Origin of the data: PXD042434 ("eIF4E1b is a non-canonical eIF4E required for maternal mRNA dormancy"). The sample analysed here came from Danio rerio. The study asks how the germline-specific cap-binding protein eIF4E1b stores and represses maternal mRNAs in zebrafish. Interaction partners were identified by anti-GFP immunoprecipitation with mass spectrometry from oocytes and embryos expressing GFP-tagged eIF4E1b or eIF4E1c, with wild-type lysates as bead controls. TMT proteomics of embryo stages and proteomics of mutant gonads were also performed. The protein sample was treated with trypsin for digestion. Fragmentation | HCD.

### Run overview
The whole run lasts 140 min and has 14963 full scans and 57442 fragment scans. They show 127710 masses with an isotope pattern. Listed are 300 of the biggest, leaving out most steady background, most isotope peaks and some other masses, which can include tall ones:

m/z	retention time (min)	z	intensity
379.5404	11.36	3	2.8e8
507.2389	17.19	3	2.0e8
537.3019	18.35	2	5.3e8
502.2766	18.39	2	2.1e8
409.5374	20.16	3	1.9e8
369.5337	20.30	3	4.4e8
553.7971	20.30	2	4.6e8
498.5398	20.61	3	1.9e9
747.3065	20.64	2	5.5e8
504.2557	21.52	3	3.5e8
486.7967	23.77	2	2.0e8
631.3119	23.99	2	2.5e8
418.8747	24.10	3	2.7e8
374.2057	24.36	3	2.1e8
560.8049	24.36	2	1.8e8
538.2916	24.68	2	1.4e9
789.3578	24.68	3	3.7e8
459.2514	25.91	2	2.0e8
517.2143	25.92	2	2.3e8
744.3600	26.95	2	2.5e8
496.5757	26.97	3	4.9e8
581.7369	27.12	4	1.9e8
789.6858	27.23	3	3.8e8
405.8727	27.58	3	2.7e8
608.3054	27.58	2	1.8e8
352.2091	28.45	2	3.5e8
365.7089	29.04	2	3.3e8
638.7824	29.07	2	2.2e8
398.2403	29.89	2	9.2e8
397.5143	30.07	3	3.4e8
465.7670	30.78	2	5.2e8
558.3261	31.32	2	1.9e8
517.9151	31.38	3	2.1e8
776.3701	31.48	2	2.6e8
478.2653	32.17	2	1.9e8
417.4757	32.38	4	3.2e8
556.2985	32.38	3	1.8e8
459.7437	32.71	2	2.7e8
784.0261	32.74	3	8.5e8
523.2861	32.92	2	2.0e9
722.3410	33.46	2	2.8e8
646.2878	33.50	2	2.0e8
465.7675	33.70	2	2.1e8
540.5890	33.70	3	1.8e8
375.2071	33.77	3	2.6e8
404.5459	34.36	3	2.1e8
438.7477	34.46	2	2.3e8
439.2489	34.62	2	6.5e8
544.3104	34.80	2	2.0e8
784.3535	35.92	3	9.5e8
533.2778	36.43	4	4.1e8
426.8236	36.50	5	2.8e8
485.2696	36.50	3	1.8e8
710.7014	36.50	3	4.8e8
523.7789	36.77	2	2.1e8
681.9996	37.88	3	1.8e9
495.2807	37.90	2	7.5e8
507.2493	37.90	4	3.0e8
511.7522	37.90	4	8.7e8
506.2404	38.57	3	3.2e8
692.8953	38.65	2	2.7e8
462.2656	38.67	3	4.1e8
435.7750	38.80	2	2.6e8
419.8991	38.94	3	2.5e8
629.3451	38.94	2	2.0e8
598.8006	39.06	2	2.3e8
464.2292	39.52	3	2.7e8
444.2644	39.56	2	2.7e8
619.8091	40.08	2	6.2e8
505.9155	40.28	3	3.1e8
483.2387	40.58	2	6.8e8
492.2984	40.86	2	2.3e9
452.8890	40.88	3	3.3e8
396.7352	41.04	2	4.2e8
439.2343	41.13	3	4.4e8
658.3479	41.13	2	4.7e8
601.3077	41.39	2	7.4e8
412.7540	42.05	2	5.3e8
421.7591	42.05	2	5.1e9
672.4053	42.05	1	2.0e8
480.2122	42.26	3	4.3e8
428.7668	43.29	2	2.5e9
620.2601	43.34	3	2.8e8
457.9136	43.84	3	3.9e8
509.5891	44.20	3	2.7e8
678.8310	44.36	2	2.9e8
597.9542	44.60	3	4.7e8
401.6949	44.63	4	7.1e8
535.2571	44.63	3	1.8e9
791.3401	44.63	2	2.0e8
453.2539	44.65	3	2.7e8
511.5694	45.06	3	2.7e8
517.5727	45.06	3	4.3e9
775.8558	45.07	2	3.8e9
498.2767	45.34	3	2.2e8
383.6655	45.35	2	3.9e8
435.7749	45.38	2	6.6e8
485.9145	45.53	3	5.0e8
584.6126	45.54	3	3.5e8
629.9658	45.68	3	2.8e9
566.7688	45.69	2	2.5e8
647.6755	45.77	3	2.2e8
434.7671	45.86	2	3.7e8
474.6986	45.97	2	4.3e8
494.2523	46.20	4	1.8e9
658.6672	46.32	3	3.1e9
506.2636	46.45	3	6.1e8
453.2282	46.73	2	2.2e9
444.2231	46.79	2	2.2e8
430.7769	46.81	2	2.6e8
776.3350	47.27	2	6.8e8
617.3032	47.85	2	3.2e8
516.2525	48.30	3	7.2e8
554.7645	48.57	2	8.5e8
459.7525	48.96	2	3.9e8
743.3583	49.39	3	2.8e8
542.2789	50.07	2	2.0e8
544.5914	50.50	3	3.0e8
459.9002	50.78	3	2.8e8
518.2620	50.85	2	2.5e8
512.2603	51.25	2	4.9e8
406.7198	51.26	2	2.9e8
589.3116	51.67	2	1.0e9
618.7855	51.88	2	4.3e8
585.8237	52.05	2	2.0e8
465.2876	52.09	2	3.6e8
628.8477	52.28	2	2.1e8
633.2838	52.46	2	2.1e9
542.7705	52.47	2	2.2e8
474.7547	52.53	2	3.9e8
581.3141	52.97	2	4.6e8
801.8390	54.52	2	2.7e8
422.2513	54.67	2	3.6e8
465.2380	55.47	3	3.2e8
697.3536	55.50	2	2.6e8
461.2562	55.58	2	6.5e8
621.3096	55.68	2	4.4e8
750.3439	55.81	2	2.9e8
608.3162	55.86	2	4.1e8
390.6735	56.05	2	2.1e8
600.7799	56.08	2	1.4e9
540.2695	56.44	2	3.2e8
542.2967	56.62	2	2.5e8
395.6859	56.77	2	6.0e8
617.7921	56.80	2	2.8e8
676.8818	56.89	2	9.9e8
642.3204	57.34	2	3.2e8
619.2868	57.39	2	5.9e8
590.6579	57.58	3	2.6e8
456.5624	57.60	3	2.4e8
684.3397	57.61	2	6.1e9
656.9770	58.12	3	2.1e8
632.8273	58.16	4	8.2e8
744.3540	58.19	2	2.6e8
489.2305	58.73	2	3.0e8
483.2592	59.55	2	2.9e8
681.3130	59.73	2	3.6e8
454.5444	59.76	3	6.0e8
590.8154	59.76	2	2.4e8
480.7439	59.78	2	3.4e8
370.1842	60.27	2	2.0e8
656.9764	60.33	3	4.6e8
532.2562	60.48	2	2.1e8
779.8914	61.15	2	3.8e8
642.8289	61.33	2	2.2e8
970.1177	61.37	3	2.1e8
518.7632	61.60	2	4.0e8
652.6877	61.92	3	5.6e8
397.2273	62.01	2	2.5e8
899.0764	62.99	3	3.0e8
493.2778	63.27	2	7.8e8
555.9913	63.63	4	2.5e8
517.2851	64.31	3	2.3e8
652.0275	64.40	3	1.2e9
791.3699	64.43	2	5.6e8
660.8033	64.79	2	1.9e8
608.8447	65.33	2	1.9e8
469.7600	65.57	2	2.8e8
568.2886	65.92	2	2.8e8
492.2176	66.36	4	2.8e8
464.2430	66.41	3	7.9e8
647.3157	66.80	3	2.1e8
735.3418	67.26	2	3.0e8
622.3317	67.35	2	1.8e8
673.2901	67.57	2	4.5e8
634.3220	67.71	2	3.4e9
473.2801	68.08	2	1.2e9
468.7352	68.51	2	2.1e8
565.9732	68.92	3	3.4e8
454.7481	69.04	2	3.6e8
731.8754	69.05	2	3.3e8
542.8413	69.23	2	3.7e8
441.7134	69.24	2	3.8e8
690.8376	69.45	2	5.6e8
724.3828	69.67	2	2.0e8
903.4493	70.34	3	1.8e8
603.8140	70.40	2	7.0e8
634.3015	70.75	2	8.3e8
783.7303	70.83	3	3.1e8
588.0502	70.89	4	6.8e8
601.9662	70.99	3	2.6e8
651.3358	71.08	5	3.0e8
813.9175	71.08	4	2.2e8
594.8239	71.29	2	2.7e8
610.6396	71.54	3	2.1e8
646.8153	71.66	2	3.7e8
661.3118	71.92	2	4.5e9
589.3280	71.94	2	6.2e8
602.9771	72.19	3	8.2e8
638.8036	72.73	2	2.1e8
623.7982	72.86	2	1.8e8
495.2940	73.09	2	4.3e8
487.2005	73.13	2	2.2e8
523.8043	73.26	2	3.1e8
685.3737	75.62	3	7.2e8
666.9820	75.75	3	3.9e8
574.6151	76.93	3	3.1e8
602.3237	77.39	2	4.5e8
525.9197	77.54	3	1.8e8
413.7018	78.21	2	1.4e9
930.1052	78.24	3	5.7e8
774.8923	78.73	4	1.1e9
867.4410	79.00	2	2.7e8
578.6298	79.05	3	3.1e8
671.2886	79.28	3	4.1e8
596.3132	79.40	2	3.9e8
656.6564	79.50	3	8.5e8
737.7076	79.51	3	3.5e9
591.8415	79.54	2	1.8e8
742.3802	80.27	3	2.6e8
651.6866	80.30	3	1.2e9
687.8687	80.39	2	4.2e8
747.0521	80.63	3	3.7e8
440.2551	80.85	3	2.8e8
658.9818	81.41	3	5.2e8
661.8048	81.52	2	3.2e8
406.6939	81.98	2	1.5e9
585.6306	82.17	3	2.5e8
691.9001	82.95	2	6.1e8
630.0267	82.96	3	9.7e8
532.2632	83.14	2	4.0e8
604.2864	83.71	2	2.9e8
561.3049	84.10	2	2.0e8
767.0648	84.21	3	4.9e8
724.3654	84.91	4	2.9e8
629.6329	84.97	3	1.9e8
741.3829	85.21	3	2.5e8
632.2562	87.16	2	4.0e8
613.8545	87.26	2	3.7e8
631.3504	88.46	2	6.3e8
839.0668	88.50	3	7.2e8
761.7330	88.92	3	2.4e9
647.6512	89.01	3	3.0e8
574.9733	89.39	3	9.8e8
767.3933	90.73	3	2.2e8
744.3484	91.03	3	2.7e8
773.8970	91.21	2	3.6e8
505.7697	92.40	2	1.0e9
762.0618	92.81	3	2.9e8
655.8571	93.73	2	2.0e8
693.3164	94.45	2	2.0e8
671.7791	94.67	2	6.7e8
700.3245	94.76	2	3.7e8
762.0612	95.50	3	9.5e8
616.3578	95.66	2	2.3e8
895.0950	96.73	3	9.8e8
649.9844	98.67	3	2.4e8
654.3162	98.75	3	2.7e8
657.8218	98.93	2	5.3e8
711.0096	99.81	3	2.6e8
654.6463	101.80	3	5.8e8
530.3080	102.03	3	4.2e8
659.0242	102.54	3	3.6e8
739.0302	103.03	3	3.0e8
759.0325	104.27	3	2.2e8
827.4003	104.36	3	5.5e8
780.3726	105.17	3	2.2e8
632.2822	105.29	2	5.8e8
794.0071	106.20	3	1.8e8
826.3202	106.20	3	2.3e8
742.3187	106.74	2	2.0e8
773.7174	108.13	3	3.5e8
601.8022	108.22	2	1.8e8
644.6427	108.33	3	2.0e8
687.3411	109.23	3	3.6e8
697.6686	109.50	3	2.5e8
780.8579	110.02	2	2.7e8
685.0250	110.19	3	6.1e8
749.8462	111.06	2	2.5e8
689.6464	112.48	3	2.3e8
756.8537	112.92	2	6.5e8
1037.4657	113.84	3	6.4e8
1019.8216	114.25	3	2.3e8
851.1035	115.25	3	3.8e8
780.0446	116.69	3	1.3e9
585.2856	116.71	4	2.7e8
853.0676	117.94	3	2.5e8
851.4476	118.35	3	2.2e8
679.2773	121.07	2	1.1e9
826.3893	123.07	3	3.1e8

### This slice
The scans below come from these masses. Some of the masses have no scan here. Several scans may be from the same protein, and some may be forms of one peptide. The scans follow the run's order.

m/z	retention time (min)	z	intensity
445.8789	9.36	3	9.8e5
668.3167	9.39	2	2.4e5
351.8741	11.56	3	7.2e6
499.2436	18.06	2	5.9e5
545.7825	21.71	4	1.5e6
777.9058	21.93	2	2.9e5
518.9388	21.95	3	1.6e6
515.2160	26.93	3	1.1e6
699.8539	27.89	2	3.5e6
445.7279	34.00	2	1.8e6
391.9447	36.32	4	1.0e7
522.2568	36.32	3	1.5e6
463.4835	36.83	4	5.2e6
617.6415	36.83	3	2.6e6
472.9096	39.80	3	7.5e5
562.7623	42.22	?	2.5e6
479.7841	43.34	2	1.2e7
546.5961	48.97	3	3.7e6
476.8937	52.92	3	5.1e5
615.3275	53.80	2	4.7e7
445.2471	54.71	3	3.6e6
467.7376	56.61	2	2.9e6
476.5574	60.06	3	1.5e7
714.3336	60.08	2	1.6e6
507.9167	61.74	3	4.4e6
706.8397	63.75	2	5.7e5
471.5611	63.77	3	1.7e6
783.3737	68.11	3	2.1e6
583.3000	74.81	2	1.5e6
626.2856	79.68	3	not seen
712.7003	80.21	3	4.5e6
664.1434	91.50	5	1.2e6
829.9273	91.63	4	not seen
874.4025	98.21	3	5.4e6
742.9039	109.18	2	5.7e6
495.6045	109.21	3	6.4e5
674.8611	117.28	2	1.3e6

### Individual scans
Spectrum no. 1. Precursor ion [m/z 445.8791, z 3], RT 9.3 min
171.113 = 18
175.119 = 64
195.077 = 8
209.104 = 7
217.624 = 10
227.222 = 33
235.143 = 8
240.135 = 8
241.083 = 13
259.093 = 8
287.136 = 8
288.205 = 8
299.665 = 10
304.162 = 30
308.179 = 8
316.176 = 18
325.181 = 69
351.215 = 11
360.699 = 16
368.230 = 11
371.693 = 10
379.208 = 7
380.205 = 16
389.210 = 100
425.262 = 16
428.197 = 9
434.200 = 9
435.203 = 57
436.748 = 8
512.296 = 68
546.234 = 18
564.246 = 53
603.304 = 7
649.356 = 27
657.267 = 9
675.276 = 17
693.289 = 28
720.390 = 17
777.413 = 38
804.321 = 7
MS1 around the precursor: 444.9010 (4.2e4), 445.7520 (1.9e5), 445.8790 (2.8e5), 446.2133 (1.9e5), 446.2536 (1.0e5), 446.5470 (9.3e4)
Leading candidate: KKQEEEEMER - near certain, 99%
Identified fragments: 175.119 y1, 287.136 y2-NH3, 304.162 y2, 368.230 b3-NH3, 435.203 y3, 546.234 y4-H2O, 564.246 y4, 675.276 y5-H2O, 693.289 y5, 804.321 y6-H2O
Apparently also in the isolation window: IGAHSHIR [z=2] - 171.113 b2, 288.205 y2, 379.208 b4, 425.262 y3, 512.296 y4, 603.304 b6, 649.356 y5, 720.390 y6, 777.413 y7

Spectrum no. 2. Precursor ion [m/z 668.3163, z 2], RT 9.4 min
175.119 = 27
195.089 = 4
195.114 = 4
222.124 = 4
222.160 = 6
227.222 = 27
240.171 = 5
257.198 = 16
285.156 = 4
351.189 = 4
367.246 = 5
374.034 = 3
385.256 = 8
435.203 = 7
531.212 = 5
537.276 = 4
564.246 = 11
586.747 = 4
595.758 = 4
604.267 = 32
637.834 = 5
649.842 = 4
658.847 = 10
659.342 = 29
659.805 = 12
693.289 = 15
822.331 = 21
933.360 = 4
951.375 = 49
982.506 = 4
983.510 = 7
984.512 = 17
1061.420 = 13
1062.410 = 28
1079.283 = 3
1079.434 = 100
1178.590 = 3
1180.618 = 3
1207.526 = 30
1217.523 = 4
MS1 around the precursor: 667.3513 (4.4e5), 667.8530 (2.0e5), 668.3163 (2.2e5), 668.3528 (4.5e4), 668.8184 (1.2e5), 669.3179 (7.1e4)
Same neutral mass as scan 1, at another charge and at about the same time. Shared peaks include scan 1's y1, y3, y4 and y5.
Leading candidate: KKQEEEEMER - near certain, 99%
Identified fragments: 175.119 y1, 240.171 b2-NH3, 257.198 b2, 367.246 b3-H2O, 385.256 b3, 435.203 y3, 531.212 y8-H2O(2+), 564.246 y4, 595.758 y9-NH3(2+), 604.267 y9(2+), 659.805 precursor-NH3(2+), 693.289 y5, 822.331 y6, 933.360 y7-H2O, 951.375 y7, 1061.420 y8-H2O, 1062.410 y8-NH3, 1079.434 y8, 1207.526 y9

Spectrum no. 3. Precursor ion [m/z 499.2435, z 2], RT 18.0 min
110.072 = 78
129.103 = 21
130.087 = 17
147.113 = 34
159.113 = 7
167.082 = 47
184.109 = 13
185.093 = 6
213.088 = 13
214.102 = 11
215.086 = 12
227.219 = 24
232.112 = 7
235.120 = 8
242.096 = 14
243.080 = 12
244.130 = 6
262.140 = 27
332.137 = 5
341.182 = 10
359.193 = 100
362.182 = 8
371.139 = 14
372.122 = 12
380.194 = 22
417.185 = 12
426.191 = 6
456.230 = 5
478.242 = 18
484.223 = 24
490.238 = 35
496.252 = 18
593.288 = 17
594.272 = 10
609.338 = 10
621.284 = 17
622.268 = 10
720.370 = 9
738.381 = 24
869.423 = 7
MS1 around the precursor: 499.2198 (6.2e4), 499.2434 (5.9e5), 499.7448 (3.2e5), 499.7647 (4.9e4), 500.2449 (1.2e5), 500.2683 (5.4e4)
Leading candidate: QMELHPDK - near certain, 99%
Identified fragments: 110.072 H immonium, 129.103 y1-H2O, 130.087 y1-NH3, 147.113 y1, 185.093 int PD-CO, 213.088 int PD, 232.112 a2, 235.120 int HP, 242.096 b2-H2O, 243.080 b2-NH3, 244.130 y2-H2O, 262.140 y2, 341.182 y3-H2O, 359.193 y3, 362.182 int ELH-H2O, 371.139 b3-H2O, 372.122 b3-NH3, 380.194 int ELH, 417.185 b7-H2O(2+), 426.191 b7(2+), 478.242 y4-H2O, 484.223 b4-H2O, 490.238 precursor-H2O(2+), 496.252 y4, 609.338 y5, 621.284 b5-H2O, 622.268 b5-NH3, 720.370 y6-H2O, 738.381 y6, 869.423 y7

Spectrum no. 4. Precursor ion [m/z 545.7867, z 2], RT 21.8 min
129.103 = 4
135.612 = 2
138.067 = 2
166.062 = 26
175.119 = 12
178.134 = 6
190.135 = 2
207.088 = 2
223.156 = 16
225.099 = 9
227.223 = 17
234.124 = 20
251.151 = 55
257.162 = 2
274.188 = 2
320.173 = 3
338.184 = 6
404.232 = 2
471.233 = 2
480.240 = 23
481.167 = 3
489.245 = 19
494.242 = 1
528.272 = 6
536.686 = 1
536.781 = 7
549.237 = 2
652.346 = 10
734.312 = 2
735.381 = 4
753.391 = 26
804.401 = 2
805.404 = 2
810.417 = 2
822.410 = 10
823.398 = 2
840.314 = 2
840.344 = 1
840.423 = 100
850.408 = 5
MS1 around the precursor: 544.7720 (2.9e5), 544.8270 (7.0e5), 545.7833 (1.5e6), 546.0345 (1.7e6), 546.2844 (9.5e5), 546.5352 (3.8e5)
Leading candidate: LHSTGSSFVR - near certain, 98%
Identified fragments: 175.119 y1, 207.088 int HS-H2O, 223.156 a2, 225.099 int HS, 251.151 b2, 257.162 y2-NH3, 274.188 y2, 320.173 b3-H2O, 338.184 b3, 404.232 y3-NH3, 480.240 y9-H2O(2+), 489.245 y9(2+), 536.781 precursor-H2O(2+), 652.346 y6, 735.381 y7-H2O, 753.391 y7, 822.410 y8-H2O, 823.398 y8-NH3, 840.423 y8

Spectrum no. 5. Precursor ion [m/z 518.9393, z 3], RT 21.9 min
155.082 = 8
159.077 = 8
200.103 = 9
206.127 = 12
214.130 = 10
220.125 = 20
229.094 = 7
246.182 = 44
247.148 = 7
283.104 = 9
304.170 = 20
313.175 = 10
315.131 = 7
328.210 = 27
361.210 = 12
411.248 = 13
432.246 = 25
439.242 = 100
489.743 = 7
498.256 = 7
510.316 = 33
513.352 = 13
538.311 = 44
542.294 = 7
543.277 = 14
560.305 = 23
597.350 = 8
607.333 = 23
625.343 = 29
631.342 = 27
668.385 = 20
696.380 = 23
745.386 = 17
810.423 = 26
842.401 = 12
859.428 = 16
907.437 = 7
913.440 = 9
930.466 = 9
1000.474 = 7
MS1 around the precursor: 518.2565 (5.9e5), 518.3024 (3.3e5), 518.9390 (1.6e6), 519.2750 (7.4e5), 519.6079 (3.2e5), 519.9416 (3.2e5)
Leading candidate: RGPQVSANNAQADVK - near certain, 99%
Identified fragments: 155.082 int GP, 159.077 int SA, 200.103 int AQ, 214.130 b2, 220.125 b4(2+), 229.094 int NN, 246.182 y2, 304.170 b6-H2O(2+), 313.175 b6(2+), 315.131 int QAD, 361.210 y3, 411.248 a4, 432.246 y4, 439.242 b4, 489.743 b10-NH3(2+), 498.256 b10(2+), 510.316 a5, 538.311 b5, 542.294 y5-H2O, 543.277 y5-NH3, 560.305 y5, 597.350 a6, 607.333 b6-H2O, 625.343 b6, 631.342 y6, 668.385 a7, 696.380 b7, 745.386 y7, 810.423 b8, 842.401 y8-NH3, 859.428 y8, 907.437 b9-NH3, 913.440 y9-NH3, 930.466 y9, 1000.474 y10-NH3

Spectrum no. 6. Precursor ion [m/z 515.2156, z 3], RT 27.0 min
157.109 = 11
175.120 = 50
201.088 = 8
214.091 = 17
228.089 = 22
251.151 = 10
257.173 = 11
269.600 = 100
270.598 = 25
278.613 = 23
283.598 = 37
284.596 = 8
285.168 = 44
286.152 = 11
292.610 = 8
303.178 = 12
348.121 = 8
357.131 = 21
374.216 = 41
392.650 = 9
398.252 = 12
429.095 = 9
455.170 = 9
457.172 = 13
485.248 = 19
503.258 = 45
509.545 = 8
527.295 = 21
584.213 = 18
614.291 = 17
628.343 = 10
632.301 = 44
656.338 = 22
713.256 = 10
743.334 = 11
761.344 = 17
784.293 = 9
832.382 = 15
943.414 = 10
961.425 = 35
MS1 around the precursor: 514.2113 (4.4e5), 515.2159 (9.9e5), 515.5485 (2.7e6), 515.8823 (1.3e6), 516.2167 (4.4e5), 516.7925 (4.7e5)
Leading candidate: none found

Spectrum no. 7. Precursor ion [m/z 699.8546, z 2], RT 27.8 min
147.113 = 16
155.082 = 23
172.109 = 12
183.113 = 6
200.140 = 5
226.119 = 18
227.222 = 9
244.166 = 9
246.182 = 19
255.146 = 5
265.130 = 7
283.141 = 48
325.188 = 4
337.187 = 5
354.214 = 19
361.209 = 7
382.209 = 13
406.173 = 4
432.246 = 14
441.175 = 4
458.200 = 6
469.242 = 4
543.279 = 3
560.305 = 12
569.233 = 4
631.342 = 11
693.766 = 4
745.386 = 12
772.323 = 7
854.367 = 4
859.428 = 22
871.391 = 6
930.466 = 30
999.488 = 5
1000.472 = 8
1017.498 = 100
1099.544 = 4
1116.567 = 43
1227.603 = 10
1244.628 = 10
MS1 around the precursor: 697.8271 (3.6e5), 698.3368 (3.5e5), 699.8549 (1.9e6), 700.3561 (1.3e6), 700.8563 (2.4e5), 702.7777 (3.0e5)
Against scan 5, this peptide measures about 156.10 Da lighter. Recurring here: that scan's y2, y3, y4, y5, y6, y7, y8 and y9. Moved by the same mass: that scan's b4 to 283.141 (b3 here), b5 to 382.209 (b4 here), b6 to 469.242 (b5 here).
Leading candidate: GPQVSANNAQADVK - near certain, 99%
Identified fragments: 147.113 y1, 155.082 b2, 226.119 int PQ, 246.182 y2, 255.146 a3, 265.130 b3-H2O, 283.141 b3, 325.188 int PQV, 354.214 a4, 361.209 y3, 382.209 b4, 432.246 y4, 469.242 b5, 543.279 y5-NH3, 560.305 y5, 631.342 y6, 745.386 y7, 859.428 y8, 930.466 y9, 999.488 y10-H2O, 1000.472 y10-NH3, 1017.498 y10, 1099.544 y11-NH3, 1116.567 y11, 1227.603 y12-NH3, 1244.628 y12

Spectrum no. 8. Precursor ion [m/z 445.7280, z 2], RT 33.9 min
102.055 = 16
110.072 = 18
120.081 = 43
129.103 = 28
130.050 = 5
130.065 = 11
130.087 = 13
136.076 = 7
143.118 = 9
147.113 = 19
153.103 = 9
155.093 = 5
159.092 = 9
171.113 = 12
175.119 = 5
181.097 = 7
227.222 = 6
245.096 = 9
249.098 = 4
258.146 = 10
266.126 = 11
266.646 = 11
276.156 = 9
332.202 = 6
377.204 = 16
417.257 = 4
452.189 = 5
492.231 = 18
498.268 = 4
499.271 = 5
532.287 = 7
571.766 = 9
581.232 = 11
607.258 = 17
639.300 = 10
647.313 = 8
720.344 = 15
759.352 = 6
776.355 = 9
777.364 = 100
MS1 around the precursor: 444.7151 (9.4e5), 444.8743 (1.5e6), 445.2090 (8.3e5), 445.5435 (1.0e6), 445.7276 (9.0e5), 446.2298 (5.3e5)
Leading candidate: IGLDDTEK - near certain, 99%
Identified fragments: 102.055 E immonium, 129.103 y1-H2O, 130.087 y1-NH3, 143.118 a2, 147.113 y1, 153.103 b2-H2O, 171.113 b2, 258.146 y2-H2O, 276.156 y2, 377.204 y3, 492.231 y4, 607.258 y5, 720.344 y6, 759.352 y7-H2O, 777.364 y7

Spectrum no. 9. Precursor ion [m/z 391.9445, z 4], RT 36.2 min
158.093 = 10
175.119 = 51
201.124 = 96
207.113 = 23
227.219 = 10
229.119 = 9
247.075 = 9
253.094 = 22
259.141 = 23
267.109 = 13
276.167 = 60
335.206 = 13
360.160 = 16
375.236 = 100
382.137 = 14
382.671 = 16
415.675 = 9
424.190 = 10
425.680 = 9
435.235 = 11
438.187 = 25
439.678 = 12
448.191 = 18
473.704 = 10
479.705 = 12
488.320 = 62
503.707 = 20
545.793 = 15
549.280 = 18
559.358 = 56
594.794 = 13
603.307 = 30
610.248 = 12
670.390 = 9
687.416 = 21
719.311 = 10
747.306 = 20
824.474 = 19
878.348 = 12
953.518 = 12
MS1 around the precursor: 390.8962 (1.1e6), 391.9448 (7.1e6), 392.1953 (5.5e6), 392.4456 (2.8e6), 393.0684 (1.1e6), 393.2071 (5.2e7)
Leading candidate: MDIDHEHQALVTR - near certain, 99%
Identified fragments: 158.093 y1-NH3, 175.119 y1, 201.124 int VT, 229.119 int DI, 247.075 b2, 253.094 int DH, 259.141 y2-NH3, 267.109 int HE, 276.167 y2, 335.206 y6-H2O(2+), 360.160 b3, 375.236 y3, 382.137 int DHE, 439.678 b7(2+), 488.320 y4, 503.707 b8(2+), 545.793 y9(2+), 559.358 y5, 594.794 y10-NH3(2+), 603.307 y10(2+), 670.390 y6-NH3, 687.416 y6, 824.474 y7, 878.348 b7, 953.518 y8

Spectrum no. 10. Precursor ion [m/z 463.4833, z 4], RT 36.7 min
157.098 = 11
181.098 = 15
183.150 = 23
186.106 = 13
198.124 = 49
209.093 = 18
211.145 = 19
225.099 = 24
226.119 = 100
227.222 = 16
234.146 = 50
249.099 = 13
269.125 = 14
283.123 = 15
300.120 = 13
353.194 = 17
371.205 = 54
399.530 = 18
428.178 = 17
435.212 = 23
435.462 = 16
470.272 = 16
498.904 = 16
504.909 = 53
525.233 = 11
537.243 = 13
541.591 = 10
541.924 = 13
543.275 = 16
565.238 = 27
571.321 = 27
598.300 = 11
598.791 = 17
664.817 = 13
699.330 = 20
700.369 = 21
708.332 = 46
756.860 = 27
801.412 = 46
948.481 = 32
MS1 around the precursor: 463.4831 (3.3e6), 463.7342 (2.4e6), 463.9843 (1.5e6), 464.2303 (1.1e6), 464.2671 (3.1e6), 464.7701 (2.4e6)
Leading candidate: LPQPSDQHFTETVHSK - near certain, 99%
Identified fragments: 183.150 a2, 186.106 y3(2+), 198.124 int PQ-CO, 211.145 b2, 225.099 int HS, 226.119 int PQ, 234.146 y2, 300.120 int PSD, 353.194 y3-H2O, 371.205 y3, 428.178 int QPSD, 435.212 y15(4+), 435.462 y15(4+) isotope, 470.272 y4, 504.909 y13(3+), 525.233 int PQPSD, 543.275 y9(2+), 565.238 int PSDQH, 571.321 y5, 598.300 y10-H2O(2+), 598.791 y10-NH3(2+), 664.817 y11(2+), 699.330 y12-H2O(2+), 700.369 y6, 708.332 y12(2+), 756.860 y13(2+), 801.412 y7, 948.481 y8

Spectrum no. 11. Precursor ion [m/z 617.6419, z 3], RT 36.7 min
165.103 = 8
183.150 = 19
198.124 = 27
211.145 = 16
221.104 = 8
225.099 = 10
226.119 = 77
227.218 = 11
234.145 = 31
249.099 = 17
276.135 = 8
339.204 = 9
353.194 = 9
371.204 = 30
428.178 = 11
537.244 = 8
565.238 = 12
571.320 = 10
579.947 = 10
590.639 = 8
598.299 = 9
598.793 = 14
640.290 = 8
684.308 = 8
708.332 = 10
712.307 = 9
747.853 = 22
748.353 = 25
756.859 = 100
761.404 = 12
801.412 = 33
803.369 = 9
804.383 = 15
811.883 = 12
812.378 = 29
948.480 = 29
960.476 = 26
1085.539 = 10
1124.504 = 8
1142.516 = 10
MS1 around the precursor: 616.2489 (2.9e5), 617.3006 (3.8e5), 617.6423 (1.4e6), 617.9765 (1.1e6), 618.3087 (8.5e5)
The same neutral mass as scan 10, at another charge and at about the same time. Shared peaks include that scan's b2, y2, y3, y5, y7, y8, y12(2+) and y13(2+).
Leading candidate: LPQPSDQHFTETVHSK - near certain, 99%
Identified fragments: 183.150 a2, 198.124 int PQ-CO, 211.145 b2, 225.099 int HS, 226.119 int PQ, 234.145 y2, 339.204 b3, 353.194 y3-H2O, 371.204 y3, 428.178 int QPSD, 565.238 int PSDQH, 571.320 y5, 579.947 y15(3+), 598.299 y10-H2O(2+), 598.793 y10-NH3(2+), 708.332 y12(2+), 712.307 int PSDQHF, 747.853 y13-H2O(2+), 748.353 y13-H2O(2+) isotope, 756.859 y13(2+), 801.412 y7, 811.883 y14-H2O(2+), 812.378 y14-NH3(2+), 948.480 y8, 1085.539 y9

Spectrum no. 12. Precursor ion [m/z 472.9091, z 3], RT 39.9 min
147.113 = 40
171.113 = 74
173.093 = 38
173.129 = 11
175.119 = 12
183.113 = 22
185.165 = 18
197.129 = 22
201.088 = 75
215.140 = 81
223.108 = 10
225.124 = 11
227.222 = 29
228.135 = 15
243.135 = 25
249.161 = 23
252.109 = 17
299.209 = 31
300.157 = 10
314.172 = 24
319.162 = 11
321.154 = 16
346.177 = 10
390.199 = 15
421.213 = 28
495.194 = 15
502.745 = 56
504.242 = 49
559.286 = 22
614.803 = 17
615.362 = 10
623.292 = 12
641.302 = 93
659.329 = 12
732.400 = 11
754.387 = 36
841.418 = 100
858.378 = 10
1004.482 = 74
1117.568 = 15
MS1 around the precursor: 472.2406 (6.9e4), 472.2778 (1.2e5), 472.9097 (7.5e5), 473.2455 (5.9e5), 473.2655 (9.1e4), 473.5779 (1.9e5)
Leading candidate: VAELYSIHNAGDK - near certain, 99%
Identified fragments: 147.113 y1, 171.113 b2, 173.093 int AE-CO, 201.088 int AE, 215.140 int EL-CO, 225.124 int EL-H2O, 243.135 int EL, 252.109 int HN, 300.157 b3, 314.172 int AEL, 319.162 y3, 321.154 y6(2+), 390.199 y4, 421.213 y8(2+), 502.745 y9(2+), 504.242 y5, 559.286 y10(2+), 614.803 y11-H2O(2+), 623.292 y6-H2O, 641.302 y6, 659.329 y12(2+), 754.387 y7, 841.418 y8, 1004.482 y9, 1117.568 y10

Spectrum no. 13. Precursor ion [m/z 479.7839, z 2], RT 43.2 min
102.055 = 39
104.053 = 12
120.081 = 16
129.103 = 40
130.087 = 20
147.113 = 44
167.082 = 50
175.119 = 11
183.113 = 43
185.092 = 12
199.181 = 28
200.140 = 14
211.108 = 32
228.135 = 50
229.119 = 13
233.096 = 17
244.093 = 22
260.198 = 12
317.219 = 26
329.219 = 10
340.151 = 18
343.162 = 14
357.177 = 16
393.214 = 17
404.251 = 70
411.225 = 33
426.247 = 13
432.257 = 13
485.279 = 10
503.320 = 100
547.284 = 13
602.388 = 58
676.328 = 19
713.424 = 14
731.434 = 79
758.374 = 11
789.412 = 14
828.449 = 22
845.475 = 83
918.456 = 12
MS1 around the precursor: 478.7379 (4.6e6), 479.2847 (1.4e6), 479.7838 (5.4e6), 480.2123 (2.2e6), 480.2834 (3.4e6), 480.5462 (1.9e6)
Leading candidate: LNEVVSGLK - near certain, 99%
Identified fragments: 102.055 E immonium, 129.103 y1-H2O, 130.087 y1-NH3, 147.113 y1, 200.140 a2, 211.108 b2-NH3, 228.135 b2, 229.119 int EV, 244.093 int NE, 260.198 y2, 317.219 y3, 340.151 b3-NH3, 343.162 int NEV, 357.177 b3, 404.251 y4, 503.320 y5, 602.388 y6, 713.424 y7-H2O, 731.434 y7, 828.449 y8-NH3, 845.475 y8
Apparently also in the isolation window: EMEMELEDERK [z=3] - 432.257 y3, 547.284 y4, 676.328 y5, 789.412 y6, 918.456 y7

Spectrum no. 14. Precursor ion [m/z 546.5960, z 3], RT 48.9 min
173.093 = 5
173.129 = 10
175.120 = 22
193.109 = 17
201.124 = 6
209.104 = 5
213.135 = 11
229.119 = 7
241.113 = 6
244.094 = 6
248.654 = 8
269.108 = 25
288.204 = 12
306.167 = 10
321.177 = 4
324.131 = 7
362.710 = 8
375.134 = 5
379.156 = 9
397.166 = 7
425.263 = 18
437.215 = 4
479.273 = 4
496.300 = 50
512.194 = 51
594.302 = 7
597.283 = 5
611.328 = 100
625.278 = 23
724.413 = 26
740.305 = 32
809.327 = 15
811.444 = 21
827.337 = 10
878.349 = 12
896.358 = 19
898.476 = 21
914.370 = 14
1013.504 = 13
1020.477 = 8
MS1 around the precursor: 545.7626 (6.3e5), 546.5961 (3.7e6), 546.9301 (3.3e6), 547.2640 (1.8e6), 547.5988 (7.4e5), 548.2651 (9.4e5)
Leading candidate: HMQDLDSSIDAHIR - near certain, 99%
Identified fragments: 173.129 int SI-CO, 175.120 y1, 201.124 int SI, 209.104 int AH, 213.135 y3(2+), 229.119 int DL, 241.113 a2, 244.094 int QD, 248.654 y4(2+), 269.108 b2, 288.204 y2, 306.167 y5(2+), 324.131 int DAH, 362.710 y6(2+), 375.134 int MQD, 379.156 b3-H2O, 397.166 b3, 425.263 y3, 437.215 int IDAH, 479.273 y4-NH3, 496.300 y4, 512.194 b4, 594.302 y5-NH3, 597.283 a5, 611.328 y5, 625.278 b5, 724.413 y6, 740.305 b6, 809.327 b7-H2O, 811.444 y7, 827.337 b7, 896.358 b8-H2O, 898.476 y8, 914.370 b8, 1013.504 y9

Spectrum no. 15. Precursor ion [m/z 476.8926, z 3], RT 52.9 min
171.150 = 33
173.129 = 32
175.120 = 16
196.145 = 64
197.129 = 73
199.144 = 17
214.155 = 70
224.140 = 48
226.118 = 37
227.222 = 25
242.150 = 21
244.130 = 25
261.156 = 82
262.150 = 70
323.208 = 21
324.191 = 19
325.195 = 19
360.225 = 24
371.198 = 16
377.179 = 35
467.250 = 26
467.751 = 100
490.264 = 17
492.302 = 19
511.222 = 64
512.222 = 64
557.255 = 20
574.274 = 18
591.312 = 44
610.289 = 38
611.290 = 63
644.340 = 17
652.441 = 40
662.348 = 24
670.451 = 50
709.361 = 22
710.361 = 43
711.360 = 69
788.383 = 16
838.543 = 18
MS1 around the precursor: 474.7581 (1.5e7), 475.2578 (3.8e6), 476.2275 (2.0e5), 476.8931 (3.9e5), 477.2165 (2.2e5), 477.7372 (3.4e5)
Leading candidate: APFHELYNM[Oxidation]YK - toss-up, 60%
Identified fragments: 557.255 y8(2+)

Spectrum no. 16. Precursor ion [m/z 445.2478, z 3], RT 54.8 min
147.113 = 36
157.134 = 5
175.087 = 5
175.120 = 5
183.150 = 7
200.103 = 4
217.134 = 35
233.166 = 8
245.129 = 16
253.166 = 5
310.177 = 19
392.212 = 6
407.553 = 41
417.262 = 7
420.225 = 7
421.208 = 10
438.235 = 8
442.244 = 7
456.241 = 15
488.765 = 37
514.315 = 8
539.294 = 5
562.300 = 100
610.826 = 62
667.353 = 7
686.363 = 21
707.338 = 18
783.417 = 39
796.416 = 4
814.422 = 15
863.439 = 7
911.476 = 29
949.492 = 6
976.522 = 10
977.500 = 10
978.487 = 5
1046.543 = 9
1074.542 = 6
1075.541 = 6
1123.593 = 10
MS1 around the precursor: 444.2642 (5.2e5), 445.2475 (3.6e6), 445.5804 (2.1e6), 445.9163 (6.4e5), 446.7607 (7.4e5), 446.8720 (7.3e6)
Leading candidate: IPFIRPGDQYK - near certain, 99%
Identified fragments: 147.113 y1, 183.150 a2, 217.134 int PF-CO, 245.129 int PF, 310.177 y2, 407.553 y10(3+), 417.262 int FIR, 420.225 y3-H2O, 421.208 y3-NH3, 438.235 y3, 488.765 y8(2+), 514.315 int PFIR, 562.300 y9(2+), 610.826 y10(2+), 707.338 y6, 863.439 y7, 976.522 y8, 1123.593 y9

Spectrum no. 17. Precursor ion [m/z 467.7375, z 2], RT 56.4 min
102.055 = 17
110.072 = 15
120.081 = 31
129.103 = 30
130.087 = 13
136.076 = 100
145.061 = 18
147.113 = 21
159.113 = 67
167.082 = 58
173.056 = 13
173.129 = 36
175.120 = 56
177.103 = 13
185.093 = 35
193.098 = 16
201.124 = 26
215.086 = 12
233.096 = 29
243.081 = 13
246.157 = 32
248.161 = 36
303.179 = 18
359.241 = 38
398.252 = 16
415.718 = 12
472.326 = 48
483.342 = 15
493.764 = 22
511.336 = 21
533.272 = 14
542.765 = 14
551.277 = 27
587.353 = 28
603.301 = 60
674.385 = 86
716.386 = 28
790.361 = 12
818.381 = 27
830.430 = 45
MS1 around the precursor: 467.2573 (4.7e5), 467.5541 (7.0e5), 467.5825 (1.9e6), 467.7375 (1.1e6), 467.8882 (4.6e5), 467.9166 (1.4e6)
Leading candidate: EMSDLLAR - near certain, 99%
Identified fragments: 102.055 a1, 175.120 y1, 233.096 a2, 243.081 b2-H2O, 246.157 y2, 359.241 y3, 472.326 y4, 587.353 y5, 674.385 y6

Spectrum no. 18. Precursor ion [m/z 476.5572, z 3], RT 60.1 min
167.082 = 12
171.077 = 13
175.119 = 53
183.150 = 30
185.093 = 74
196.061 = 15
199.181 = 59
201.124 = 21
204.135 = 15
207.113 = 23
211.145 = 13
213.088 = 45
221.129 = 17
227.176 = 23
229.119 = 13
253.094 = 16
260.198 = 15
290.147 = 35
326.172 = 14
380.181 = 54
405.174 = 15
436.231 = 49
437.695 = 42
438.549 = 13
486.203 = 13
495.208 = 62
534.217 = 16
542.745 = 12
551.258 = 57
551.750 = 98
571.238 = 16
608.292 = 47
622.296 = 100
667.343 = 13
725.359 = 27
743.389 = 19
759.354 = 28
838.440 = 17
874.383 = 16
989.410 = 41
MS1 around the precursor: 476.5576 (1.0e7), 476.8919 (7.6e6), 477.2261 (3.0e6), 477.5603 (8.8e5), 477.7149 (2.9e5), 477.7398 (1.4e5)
Leading candidate: DPLLDDHADFNR - near certain, 99%
Identified fragments: 175.119 y1, 183.150 int PL-CO, 185.093 a2, 199.181 int LL-CO, 201.124 int LD-CO, 211.145 int PL, 213.088 b2, 227.176 int LL, 229.119 int LD, 253.094 int DH, 326.172 b3, 380.181 y6(2+), 436.231 y3, 437.695 y7(2+), 486.203 y8-H2O(2+), 495.208 y8(2+), 542.745 y9-H2O(2+), 551.258 y4, 551.750 y9(2+), 608.292 y10(2+), 622.296 y5, 759.354 y6, 874.383 y7, 989.410 y8

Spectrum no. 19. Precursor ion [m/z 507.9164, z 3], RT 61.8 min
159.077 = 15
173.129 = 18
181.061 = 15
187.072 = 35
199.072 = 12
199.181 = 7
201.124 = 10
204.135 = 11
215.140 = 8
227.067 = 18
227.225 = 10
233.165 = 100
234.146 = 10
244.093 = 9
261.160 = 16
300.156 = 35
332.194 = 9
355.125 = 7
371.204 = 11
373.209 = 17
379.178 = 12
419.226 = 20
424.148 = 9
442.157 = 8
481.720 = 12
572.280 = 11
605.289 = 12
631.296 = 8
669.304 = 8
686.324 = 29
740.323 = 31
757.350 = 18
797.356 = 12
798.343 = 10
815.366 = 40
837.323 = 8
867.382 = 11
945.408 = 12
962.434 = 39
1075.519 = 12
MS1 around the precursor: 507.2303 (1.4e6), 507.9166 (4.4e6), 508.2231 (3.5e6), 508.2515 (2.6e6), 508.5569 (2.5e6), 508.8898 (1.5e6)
Leading candidate: FIGELFENSNHSK - near certain, 99%
Identified fragments: 159.077 int GE-CO, 187.072 int GE, 233.165 a2, 234.146 y2, 244.093 int EN, 261.160 b2, 300.156 int IGE, 371.204 y3, 481.720 y8(2+), 572.280 y5, 631.296 y11(2+), 686.324 y6, 797.356 y7-H2O, 798.343 y7-NH3, 815.366 y7, 945.408 y8-NH3, 962.434 y8, 1075.519 y9

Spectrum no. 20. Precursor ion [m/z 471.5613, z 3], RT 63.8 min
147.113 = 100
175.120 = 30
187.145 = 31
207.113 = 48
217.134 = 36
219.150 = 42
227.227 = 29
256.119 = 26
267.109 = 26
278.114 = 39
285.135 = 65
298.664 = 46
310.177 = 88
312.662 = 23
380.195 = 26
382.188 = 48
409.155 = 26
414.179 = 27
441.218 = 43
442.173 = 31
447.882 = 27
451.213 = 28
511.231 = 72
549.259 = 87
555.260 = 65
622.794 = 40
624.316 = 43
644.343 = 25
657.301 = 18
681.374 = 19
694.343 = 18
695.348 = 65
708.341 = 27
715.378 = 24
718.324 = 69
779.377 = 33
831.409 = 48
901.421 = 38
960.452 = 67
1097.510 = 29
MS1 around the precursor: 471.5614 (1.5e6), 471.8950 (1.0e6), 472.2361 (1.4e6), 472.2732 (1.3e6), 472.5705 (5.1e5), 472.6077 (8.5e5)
Leading candidate: APFHELYNMYK - near certain, 99%
Identified fragments: 147.113 y1, 267.109 int HE, 278.114 int YN, 285.135 int FH, 310.177 y2, 380.195 int HEL, 382.188 int PFH, 409.155 int YNM, 414.179 int FHE, 441.218 y3, 447.882 y10(3+), 511.231 int PFHE, 549.259 y8(2+), 555.260 y4, 622.794 y9(2+), 624.316 int PFHEL, 695.348 b6, 718.324 y5, 831.409 y6, 960.452 y7, 1097.510 y8

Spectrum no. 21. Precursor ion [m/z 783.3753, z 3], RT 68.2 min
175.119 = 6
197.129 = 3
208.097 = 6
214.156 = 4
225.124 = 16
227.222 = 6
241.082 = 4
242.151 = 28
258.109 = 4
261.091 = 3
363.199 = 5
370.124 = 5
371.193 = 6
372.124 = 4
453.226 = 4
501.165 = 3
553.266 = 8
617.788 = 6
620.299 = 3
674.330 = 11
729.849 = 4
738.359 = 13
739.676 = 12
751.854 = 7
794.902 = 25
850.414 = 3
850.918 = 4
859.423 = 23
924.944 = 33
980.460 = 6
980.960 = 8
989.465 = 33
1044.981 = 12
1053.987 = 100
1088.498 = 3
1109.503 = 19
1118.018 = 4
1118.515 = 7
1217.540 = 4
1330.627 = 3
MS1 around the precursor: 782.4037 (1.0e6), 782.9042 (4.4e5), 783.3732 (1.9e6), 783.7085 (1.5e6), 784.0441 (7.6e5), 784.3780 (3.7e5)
Leading candidate: LQEEMELQLEAEREQETSR - near certain, 99%
Identified fragments: 175.119 y1, 214.156 a2, 225.124 b2-NH3, 242.151 b2, 258.109 int QE, 261.091 int EM, 363.199 y3, 371.193 b3, 453.226 y7(2+), 553.266 y9(2+), 617.788 y10(2+), 620.299 y5, 674.330 y11(2+), 729.849 y12-NH3(2+), 738.359 y12(2+), 794.902 y13(2+), 850.414 y14-H2O(2+), 850.918 y14-H2O(2+) isotope, 859.423 y14(2+), 924.944 y15(2+), 980.460 y16-H2O(2+), 980.960 y16-NH3(2+), 989.465 y16(2+), 1044.981 y17-H2O(2+), 1053.987 y17(2+), 1088.498 y9-NH3, 1109.503 y18-NH3(2+), 1118.018 y18(2+), 1118.515 y18(2+) isotope, 1217.540 y10-NH3, 1330.627 y11-NH3

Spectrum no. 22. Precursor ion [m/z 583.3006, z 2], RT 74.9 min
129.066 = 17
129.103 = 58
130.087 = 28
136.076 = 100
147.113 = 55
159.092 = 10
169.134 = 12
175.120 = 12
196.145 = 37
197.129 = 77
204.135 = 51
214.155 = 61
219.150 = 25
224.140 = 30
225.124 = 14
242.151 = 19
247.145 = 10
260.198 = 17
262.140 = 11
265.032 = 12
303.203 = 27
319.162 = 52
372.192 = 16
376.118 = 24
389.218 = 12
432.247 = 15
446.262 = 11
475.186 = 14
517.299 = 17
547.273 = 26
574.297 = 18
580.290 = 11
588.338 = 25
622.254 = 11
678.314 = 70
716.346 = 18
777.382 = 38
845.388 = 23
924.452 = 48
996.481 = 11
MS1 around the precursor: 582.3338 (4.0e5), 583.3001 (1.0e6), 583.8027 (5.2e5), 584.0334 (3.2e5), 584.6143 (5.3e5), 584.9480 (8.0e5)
Leading candidate: QLFVMDEVGK - near certain, 99%
Identified fragments: 129.103 y1-H2O, 130.087 y1-NH3, 147.113 y1, 204.135 y2, 214.155 a2, 219.150 int FV-CO, 224.140 b2-H2O, 225.124 b2-NH3, 242.151 b2, 247.145 int FV, 303.203 y3, 372.192 b3-NH3, 376.118 int MDE, 389.218 b3, 432.247 y4, 475.186 int VMDE, 547.273 y5, 574.297 precursor-H2O(2+), 678.314 y6, 716.346 b6-H2O, 777.382 y7, 845.388 b7-H2O, 924.452 y8

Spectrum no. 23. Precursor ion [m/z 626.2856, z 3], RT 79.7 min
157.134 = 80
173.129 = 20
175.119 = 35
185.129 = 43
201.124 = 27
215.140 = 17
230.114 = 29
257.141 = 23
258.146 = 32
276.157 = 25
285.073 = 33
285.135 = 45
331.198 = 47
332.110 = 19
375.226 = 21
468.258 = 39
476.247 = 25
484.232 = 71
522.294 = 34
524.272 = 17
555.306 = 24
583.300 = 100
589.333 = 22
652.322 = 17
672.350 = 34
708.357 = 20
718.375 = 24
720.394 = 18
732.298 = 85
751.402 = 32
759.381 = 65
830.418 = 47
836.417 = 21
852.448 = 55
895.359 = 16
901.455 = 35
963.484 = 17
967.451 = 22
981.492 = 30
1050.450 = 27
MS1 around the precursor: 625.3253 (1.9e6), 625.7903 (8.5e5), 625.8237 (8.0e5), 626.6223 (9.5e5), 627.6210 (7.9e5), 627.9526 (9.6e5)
Leading candidate: HFAGAVC[+45.9877]YETTQFVEK as its M+1 isotope - very likely, 90%
Identified fragments: 230.114 int TQ, 257.141 a2, 258.146 y2-H2O, 276.157 y2, 285.135 b2, 375.226 y3, 484.232 b5, 522.294 y4, 555.306 a6, 583.300 b6, 732.298 b7, 751.402 y6, 852.448 y7, 895.359 b8, 963.484 y8-H2O, 981.492 y8

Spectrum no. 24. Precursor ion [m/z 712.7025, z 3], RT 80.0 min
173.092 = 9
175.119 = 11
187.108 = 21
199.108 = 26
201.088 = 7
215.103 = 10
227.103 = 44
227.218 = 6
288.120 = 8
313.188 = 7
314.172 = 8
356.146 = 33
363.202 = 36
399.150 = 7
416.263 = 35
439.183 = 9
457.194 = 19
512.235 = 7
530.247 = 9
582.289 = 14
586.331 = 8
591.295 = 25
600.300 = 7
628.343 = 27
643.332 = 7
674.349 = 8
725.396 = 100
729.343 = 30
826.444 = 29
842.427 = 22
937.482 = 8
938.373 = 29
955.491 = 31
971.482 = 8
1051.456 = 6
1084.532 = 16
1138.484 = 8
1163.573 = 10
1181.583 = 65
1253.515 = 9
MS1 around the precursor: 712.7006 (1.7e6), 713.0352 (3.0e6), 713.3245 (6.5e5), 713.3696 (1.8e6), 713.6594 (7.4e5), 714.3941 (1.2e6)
Leading candidate: IAQSEAELIPEETPPDAGLR - near certain, 99%
Identified fragments: 173.092 int EA-CO, 175.119 y1, 199.108 int TP, 201.088 int EA, 227.103 int PE, 288.120 int SEA, 313.188 b3, 314.172 int AEL, 356.146 int PEE, 363.202 y7(2+), 416.263 y4, 457.194 int PEET, 512.235 b5-NH3, 582.289 b6-H2O, 591.295 y11(2+), 600.300 b6, 628.343 y6, 725.396 y7, 729.343 b7, 826.444 y8, 842.427 b8, 1084.532 y10

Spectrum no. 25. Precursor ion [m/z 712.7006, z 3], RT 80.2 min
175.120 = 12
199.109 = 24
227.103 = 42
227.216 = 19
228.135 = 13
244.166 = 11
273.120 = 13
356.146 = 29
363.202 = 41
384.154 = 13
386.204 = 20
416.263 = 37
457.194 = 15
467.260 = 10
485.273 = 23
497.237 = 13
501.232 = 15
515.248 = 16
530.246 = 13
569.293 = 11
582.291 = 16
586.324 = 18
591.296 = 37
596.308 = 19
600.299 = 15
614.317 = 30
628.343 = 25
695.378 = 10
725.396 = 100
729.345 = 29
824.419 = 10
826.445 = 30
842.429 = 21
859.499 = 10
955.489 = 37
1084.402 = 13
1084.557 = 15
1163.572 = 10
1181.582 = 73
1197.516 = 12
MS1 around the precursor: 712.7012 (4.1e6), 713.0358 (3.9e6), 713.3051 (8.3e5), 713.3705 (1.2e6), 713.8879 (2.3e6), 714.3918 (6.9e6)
Same precursor as scan 24 and at about the same time. The peaks in common include scan 24's b8, y1, y4, y6, y7, y7(2+), y8 and y11(2+).
Leading candidate: IAQSEAELIPEETPPDAGLR - near certain, 99%
Identified fragments: 175.120 y1, 199.109 int TP, 227.103 int PE, 356.146 int PEE, 363.202 y7(2+), 416.263 y4, 457.194 int PEET, 582.291 b6-H2O, 591.296 y11(2+), 600.299 b6, 628.343 y6, 695.378 y13-H2O(2+), 725.396 y7, 729.345 b7, 824.419 b8-H2O, 826.445 y8, 842.429 b8, 955.489 y9

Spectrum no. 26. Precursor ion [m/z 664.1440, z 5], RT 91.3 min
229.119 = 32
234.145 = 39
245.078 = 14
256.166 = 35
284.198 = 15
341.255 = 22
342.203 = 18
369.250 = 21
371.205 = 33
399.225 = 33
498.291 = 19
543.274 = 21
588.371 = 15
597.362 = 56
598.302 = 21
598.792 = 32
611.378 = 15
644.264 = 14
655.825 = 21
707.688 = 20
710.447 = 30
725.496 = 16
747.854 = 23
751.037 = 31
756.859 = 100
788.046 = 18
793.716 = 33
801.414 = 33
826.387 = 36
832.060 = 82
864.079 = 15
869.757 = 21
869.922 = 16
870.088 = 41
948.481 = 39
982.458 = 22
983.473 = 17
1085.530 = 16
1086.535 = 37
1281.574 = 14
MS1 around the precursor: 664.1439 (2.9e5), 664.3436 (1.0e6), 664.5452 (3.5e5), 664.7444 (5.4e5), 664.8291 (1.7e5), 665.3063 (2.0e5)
Compared with scan 10, the neutral mass is about 1465.78 Da heavier. The peaks in common include that scan's y2, y3, y7, y8, y9(2+) and y13(2+).
Leading candidate: VVGILDILDEENRLPQPSDQHFTETVHSK - very likely, 90%
Identified fragments: 229.119 int LD, 234.145 y2, 245.078 int DE, 256.166 b3, 284.198 int GIL, 341.255 a4, 342.203 int ILD, 369.250 b4, 371.205 y3, 399.225 int GILD, 543.274 y9(2+), 597.362 b6, 598.302 y10-H2O(2+), 598.792 y10-NH3(2+), 707.688 y18(3+), 710.447 b7, 747.854 y13-H2O(2+), 756.859 y13(2+), 793.716 y20(3+), 801.414 y7, 832.060 y21(3+), 869.757 y22(3+), 870.088 y22(3+) isotope, 948.481 y8

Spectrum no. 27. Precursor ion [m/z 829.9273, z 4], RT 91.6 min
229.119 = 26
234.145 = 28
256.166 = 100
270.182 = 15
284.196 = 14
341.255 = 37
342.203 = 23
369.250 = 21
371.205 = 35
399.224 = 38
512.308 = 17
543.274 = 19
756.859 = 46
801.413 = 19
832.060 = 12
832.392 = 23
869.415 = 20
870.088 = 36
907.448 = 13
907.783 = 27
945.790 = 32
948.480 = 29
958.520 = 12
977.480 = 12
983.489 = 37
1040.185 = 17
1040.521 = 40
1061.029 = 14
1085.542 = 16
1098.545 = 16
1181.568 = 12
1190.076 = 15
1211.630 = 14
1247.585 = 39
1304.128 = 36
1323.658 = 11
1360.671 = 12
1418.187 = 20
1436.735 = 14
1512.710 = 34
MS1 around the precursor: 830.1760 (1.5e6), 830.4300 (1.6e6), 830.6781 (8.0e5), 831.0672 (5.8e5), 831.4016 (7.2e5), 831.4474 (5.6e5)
The same neutral mass as scan 26, at another charge and at about the same time. The peaks in common include scan 26's b4, y2, y3, y7, y8, y9(2+), y13(2+) and y21(3+).
Leading candidate: VVGILDILDEENRLPQPSDQHFTETVHSK - near certain, 99%
Identified fragments: 229.119 int LD, 234.145 y2, 256.166 b3, 270.182 int VGI, 284.196 int GIL, 341.255 a4, 342.203 int ILD, 369.250 b4, 371.205 y3, 399.224 int GILD, 543.274 y9(2+), 756.859 y13(2+), 801.413 y7, 832.060 y21(3+), 832.392 y21(3+) isotope, 869.415 y15(2+), 907.448 y23(3+), 907.783 y23(3+) isotope, 945.790 y24(3+), 948.480 y8, 983.489 y25(3+), 1040.185 y27(3+), 1040.521 y27(3+) isotope, 1061.029 y18(2+), 1085.542 y9, 1181.568 y20-NH3(2+), 1190.076 y20(2+), 1247.585 y21(2+), 1304.128 y22(2+), 1360.671 y23(2+), 1418.187 y24(2+), 1512.710 y13

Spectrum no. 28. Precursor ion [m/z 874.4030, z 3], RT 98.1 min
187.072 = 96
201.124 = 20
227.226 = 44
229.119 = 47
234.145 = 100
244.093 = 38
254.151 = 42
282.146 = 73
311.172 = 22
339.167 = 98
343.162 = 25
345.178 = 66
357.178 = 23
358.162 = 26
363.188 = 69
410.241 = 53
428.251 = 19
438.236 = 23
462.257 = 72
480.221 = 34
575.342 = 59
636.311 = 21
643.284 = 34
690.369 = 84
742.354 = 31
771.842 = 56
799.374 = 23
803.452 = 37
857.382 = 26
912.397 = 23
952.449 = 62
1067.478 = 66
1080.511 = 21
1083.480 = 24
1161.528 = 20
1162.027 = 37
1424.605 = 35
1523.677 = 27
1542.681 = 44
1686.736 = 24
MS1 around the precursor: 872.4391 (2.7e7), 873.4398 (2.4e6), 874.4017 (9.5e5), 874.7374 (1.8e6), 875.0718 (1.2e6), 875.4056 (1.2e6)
Leading candidate: EGLGVNEVHYVDNQDC[+45.9877]IDLVESK - very likely, 90%
Identified fragments: 187.072 b2, 201.124 int EV-CO, 229.119 int EV, 234.145 y2, 244.093 int NE, 282.146 b3-H2O, 339.167 b4-H2O, 343.162 int VNE, 345.178 y3-H2O, 357.178 b4, 363.188 y3, 438.236 b5-H2O, 462.257 y4, 480.221 int NEVH, 575.342 y5, 690.369 y6, 803.452 y7, 912.397 y15(2+), 952.449 y8, 1067.478 y9, 1080.511 b10-H2O, 1083.480 y18(2+), 1161.528 y20(2+), 1162.027 y20(2+) isotope, 1424.605 y12, 1523.677 y13, 1686.736 y14

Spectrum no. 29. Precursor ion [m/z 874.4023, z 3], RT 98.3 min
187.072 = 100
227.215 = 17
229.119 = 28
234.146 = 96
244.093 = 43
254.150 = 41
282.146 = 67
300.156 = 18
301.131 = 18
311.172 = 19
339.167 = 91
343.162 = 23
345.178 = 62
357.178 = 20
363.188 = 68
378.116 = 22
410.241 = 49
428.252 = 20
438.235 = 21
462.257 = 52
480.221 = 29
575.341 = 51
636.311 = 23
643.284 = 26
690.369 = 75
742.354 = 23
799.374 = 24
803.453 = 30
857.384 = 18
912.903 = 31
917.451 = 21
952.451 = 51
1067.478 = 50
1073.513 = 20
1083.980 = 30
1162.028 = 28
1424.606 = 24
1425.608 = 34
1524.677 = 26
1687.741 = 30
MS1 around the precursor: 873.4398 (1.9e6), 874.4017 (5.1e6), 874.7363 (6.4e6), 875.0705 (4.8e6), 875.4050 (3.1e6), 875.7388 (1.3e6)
The same precursor as scan 28 and at about the same time. The peaks in common include that scan's y3, y4, y5, y6, y7, y8, y9 and y12.
Leading candidate: EGLGVNEVHYVDNQDC[+45.9877]IDLVESK - very likely, 90%
Identified fragments: 187.072 b2, 229.119 int EV, 234.146 y2, 244.093 int NE, 282.146 b3-H2O, 300.156 b3, 301.131 int HY, 339.167 b4-H2O, 343.162 int VNE, 345.178 y3-H2O, 357.178 b4, 363.188 y3, 378.116 int DC[+45.9877]I, 438.235 b5-H2O, 462.257 y4, 480.221 int NEVH, 575.341 y5, 690.369 y6, 803.453 y7, 917.451 b9-H2O, 952.451 y8, 1067.478 y9, 1424.606 y12, 1425.608 y12 isotope

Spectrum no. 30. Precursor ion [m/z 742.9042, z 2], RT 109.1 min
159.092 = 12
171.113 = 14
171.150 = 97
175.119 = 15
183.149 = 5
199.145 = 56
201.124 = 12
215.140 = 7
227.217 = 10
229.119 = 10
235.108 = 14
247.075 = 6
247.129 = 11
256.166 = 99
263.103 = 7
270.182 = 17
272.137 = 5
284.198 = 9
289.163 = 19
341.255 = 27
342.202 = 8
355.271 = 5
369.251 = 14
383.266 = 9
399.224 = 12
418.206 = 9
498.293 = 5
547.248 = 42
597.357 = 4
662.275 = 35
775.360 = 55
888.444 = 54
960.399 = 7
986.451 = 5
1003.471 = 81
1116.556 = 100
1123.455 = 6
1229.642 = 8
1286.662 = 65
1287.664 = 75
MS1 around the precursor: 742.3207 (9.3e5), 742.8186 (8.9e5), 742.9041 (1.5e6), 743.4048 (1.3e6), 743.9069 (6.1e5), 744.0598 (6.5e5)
Against scan 26, this peptide measures about 1831.89 Da lighter. Shared peaks include that scan's b3, b4 and b6.
Leading candidate: VVGILDILDEENR - near certain, 99%
Identified fragments: 171.113 int GI, 171.150 a2, 175.119 y1, 199.145 b2, 201.124 int LD-CO, 229.119 int LD, 256.166 b3, 270.182 int VGI, 272.137 y2-NH3, 284.198 int GIL, 289.163 y2, 341.255 a4, 342.202 int ILD, 369.251 b4, 383.266 int VGIL, 399.224 int GILD, 418.206 y3, 547.248 y4, 597.357 b6, 662.275 y5, 775.360 y6, 888.444 y7, 986.451 y8-NH3, 1003.471 y8, 1116.556 y9, 1229.642 y10, 1286.662 y11, 1287.664 y11 isotope

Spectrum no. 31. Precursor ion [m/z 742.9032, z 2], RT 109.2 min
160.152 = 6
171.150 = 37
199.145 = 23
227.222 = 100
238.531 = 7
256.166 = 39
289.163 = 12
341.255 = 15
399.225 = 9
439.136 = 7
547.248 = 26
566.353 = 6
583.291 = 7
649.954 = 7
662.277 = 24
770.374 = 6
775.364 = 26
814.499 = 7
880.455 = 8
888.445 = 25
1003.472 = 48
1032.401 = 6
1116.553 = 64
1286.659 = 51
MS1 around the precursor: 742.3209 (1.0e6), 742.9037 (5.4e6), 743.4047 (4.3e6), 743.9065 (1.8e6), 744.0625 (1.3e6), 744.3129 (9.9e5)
The same precursor as scan 30 and at about the same time. Recurring here: that scan's y2, y4, y5, y6, y7, y8, y9 and y11.
Leading candidate: VVGILDILDEENR - near certain, 99%
Identified fragments: 171.150 a2, 199.145 b2, 256.166 b3, 289.163 y2, 399.225 int GILD, 547.248 y4, 662.277 y5, 775.364 y6, 888.445 y7, 1003.472 y8, 1116.553 y9, 1286.659 y11

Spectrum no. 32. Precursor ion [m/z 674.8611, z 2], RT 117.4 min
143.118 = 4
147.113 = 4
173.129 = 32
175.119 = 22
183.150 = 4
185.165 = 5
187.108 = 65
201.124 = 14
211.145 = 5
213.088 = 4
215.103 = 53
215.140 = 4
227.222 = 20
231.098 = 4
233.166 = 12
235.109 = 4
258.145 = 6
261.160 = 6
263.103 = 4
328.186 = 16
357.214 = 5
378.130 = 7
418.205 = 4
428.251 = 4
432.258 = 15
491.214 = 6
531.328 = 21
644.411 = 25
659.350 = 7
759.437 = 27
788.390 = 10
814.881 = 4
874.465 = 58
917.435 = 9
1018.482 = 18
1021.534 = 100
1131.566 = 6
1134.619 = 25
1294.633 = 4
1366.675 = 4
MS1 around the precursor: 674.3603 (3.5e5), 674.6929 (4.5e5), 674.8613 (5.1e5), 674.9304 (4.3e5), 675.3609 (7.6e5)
Leading candidate: DVIFDDIVSAVR - near certain, 99%
Identified fragments: 175.119 y1, 187.108 a2, 215.103 b2, 233.166 int IF-CO, 235.109 int FD-CO, 258.145 int VSA, 261.160 int IF, 263.103 int FD, 328.186 b3, 357.214 int VSAV, 378.130 int FDD, 432.258 y4, 491.214 int IFDD, 531.328 y5, 644.411 y6, 759.437 y7, 874.465 y8, 1021.534 y9, 1134.619 y10

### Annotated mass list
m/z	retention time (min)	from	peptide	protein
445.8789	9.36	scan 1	KKQEEEEMER	myo6a
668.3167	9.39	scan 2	KKQEEEEMER	myo6a
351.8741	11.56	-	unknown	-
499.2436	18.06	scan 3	QMELHPDK	myo6a
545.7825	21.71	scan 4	LHSTGSSFVR	myo6a
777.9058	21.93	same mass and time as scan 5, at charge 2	RGPQVSANNAQADVK	myo6a
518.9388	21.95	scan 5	RGPQVSANNAQADVK	myo6a
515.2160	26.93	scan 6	unknown	-
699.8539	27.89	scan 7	GPQVSANNAQADVK	myo6a
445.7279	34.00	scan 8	IGLDDTEK	myo6a
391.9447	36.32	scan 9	MDIDHEHQALVTR	myo6a
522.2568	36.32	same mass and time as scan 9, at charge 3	MDIDHEHQALVTR	myo6a
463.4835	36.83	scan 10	LPQPSDQHFTETVHSK	myo6a
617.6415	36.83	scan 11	LPQPSDQHFTETVHSK	myo6a
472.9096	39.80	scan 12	VAELYSIHNAGDK	specc1la
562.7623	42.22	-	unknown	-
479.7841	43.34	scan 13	LNEVVSGLK	myo6a
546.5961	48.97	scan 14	HMQDLDSSIDAHIR	myo6a
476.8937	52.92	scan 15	APFHELYNM[Oxidation]YK (uncertain)	myo6a, if the peptide is right
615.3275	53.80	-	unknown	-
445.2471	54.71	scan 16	IPFIRPGDQYK	myo6a
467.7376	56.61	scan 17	EMSDLLAR	myo6a
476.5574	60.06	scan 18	DPLLDDHADFNR	myo6a
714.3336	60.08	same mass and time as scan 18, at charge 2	DPLLDDHADFNR	myo6a
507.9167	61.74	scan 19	FIGELFENSNHSK	myo6a
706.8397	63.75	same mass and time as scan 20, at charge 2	APFHELYNMYK	myo6a
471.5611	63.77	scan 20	APFHELYNMYK	myo6a
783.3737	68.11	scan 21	LQEEMELQLEAEREQETSR	myo6a
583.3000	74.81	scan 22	QLFVMDEVGK	ntpcr
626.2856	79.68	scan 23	HFAGAVC[+45.9877]YETTQFVEK as its M+1 isotope	myo6a
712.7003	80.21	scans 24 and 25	IAQSEAELIPEETPPDAGLR	myo6a
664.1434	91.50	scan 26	VVGILDILDEENRLPQPSDQHFTETVHSK	myo6a
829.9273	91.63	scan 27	VVGILDILDEENRLPQPSDQHFTETVHSK	myo6a
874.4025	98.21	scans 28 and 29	EGLGVNEVHYVDNQDC[+45.9877]IDLVESK	myo6a
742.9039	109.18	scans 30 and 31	VVGILDILDEENR	myo6a
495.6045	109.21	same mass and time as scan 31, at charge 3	VVGILDILDEENR	myo6a
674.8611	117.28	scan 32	DVIFDDIVSAVR	ntpcr

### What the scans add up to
- Scans 1, 2, 3, 4, 5, 7, 8, 9, 10, 11, 13, 14, 16, 17, 18, 19, 20, 21, 23, 24, 25, 26, 27, 28, 29, 30 and 31: 21 peptides of Unconventional myosin-VI (myo6a, A0A8M9PH95). These scans cover residues 308-319, 327-334, 499-550, 581-596, 616-628, 657-666, 708-718, 852-860, 869-882, 892-904, 915-924, 980-998, 1015-1034, 1053-1074, 1176-1186 and 1208-1215 of its 1288 residues. Scan 15 may belong here too.
- Scans 22 and 32: 2 peptides of Cancer-related nucleoside-triphosphatase (ntpcr, Q6DBV6). These scans cover residues 103-112 and 170-181 of its 185 residues.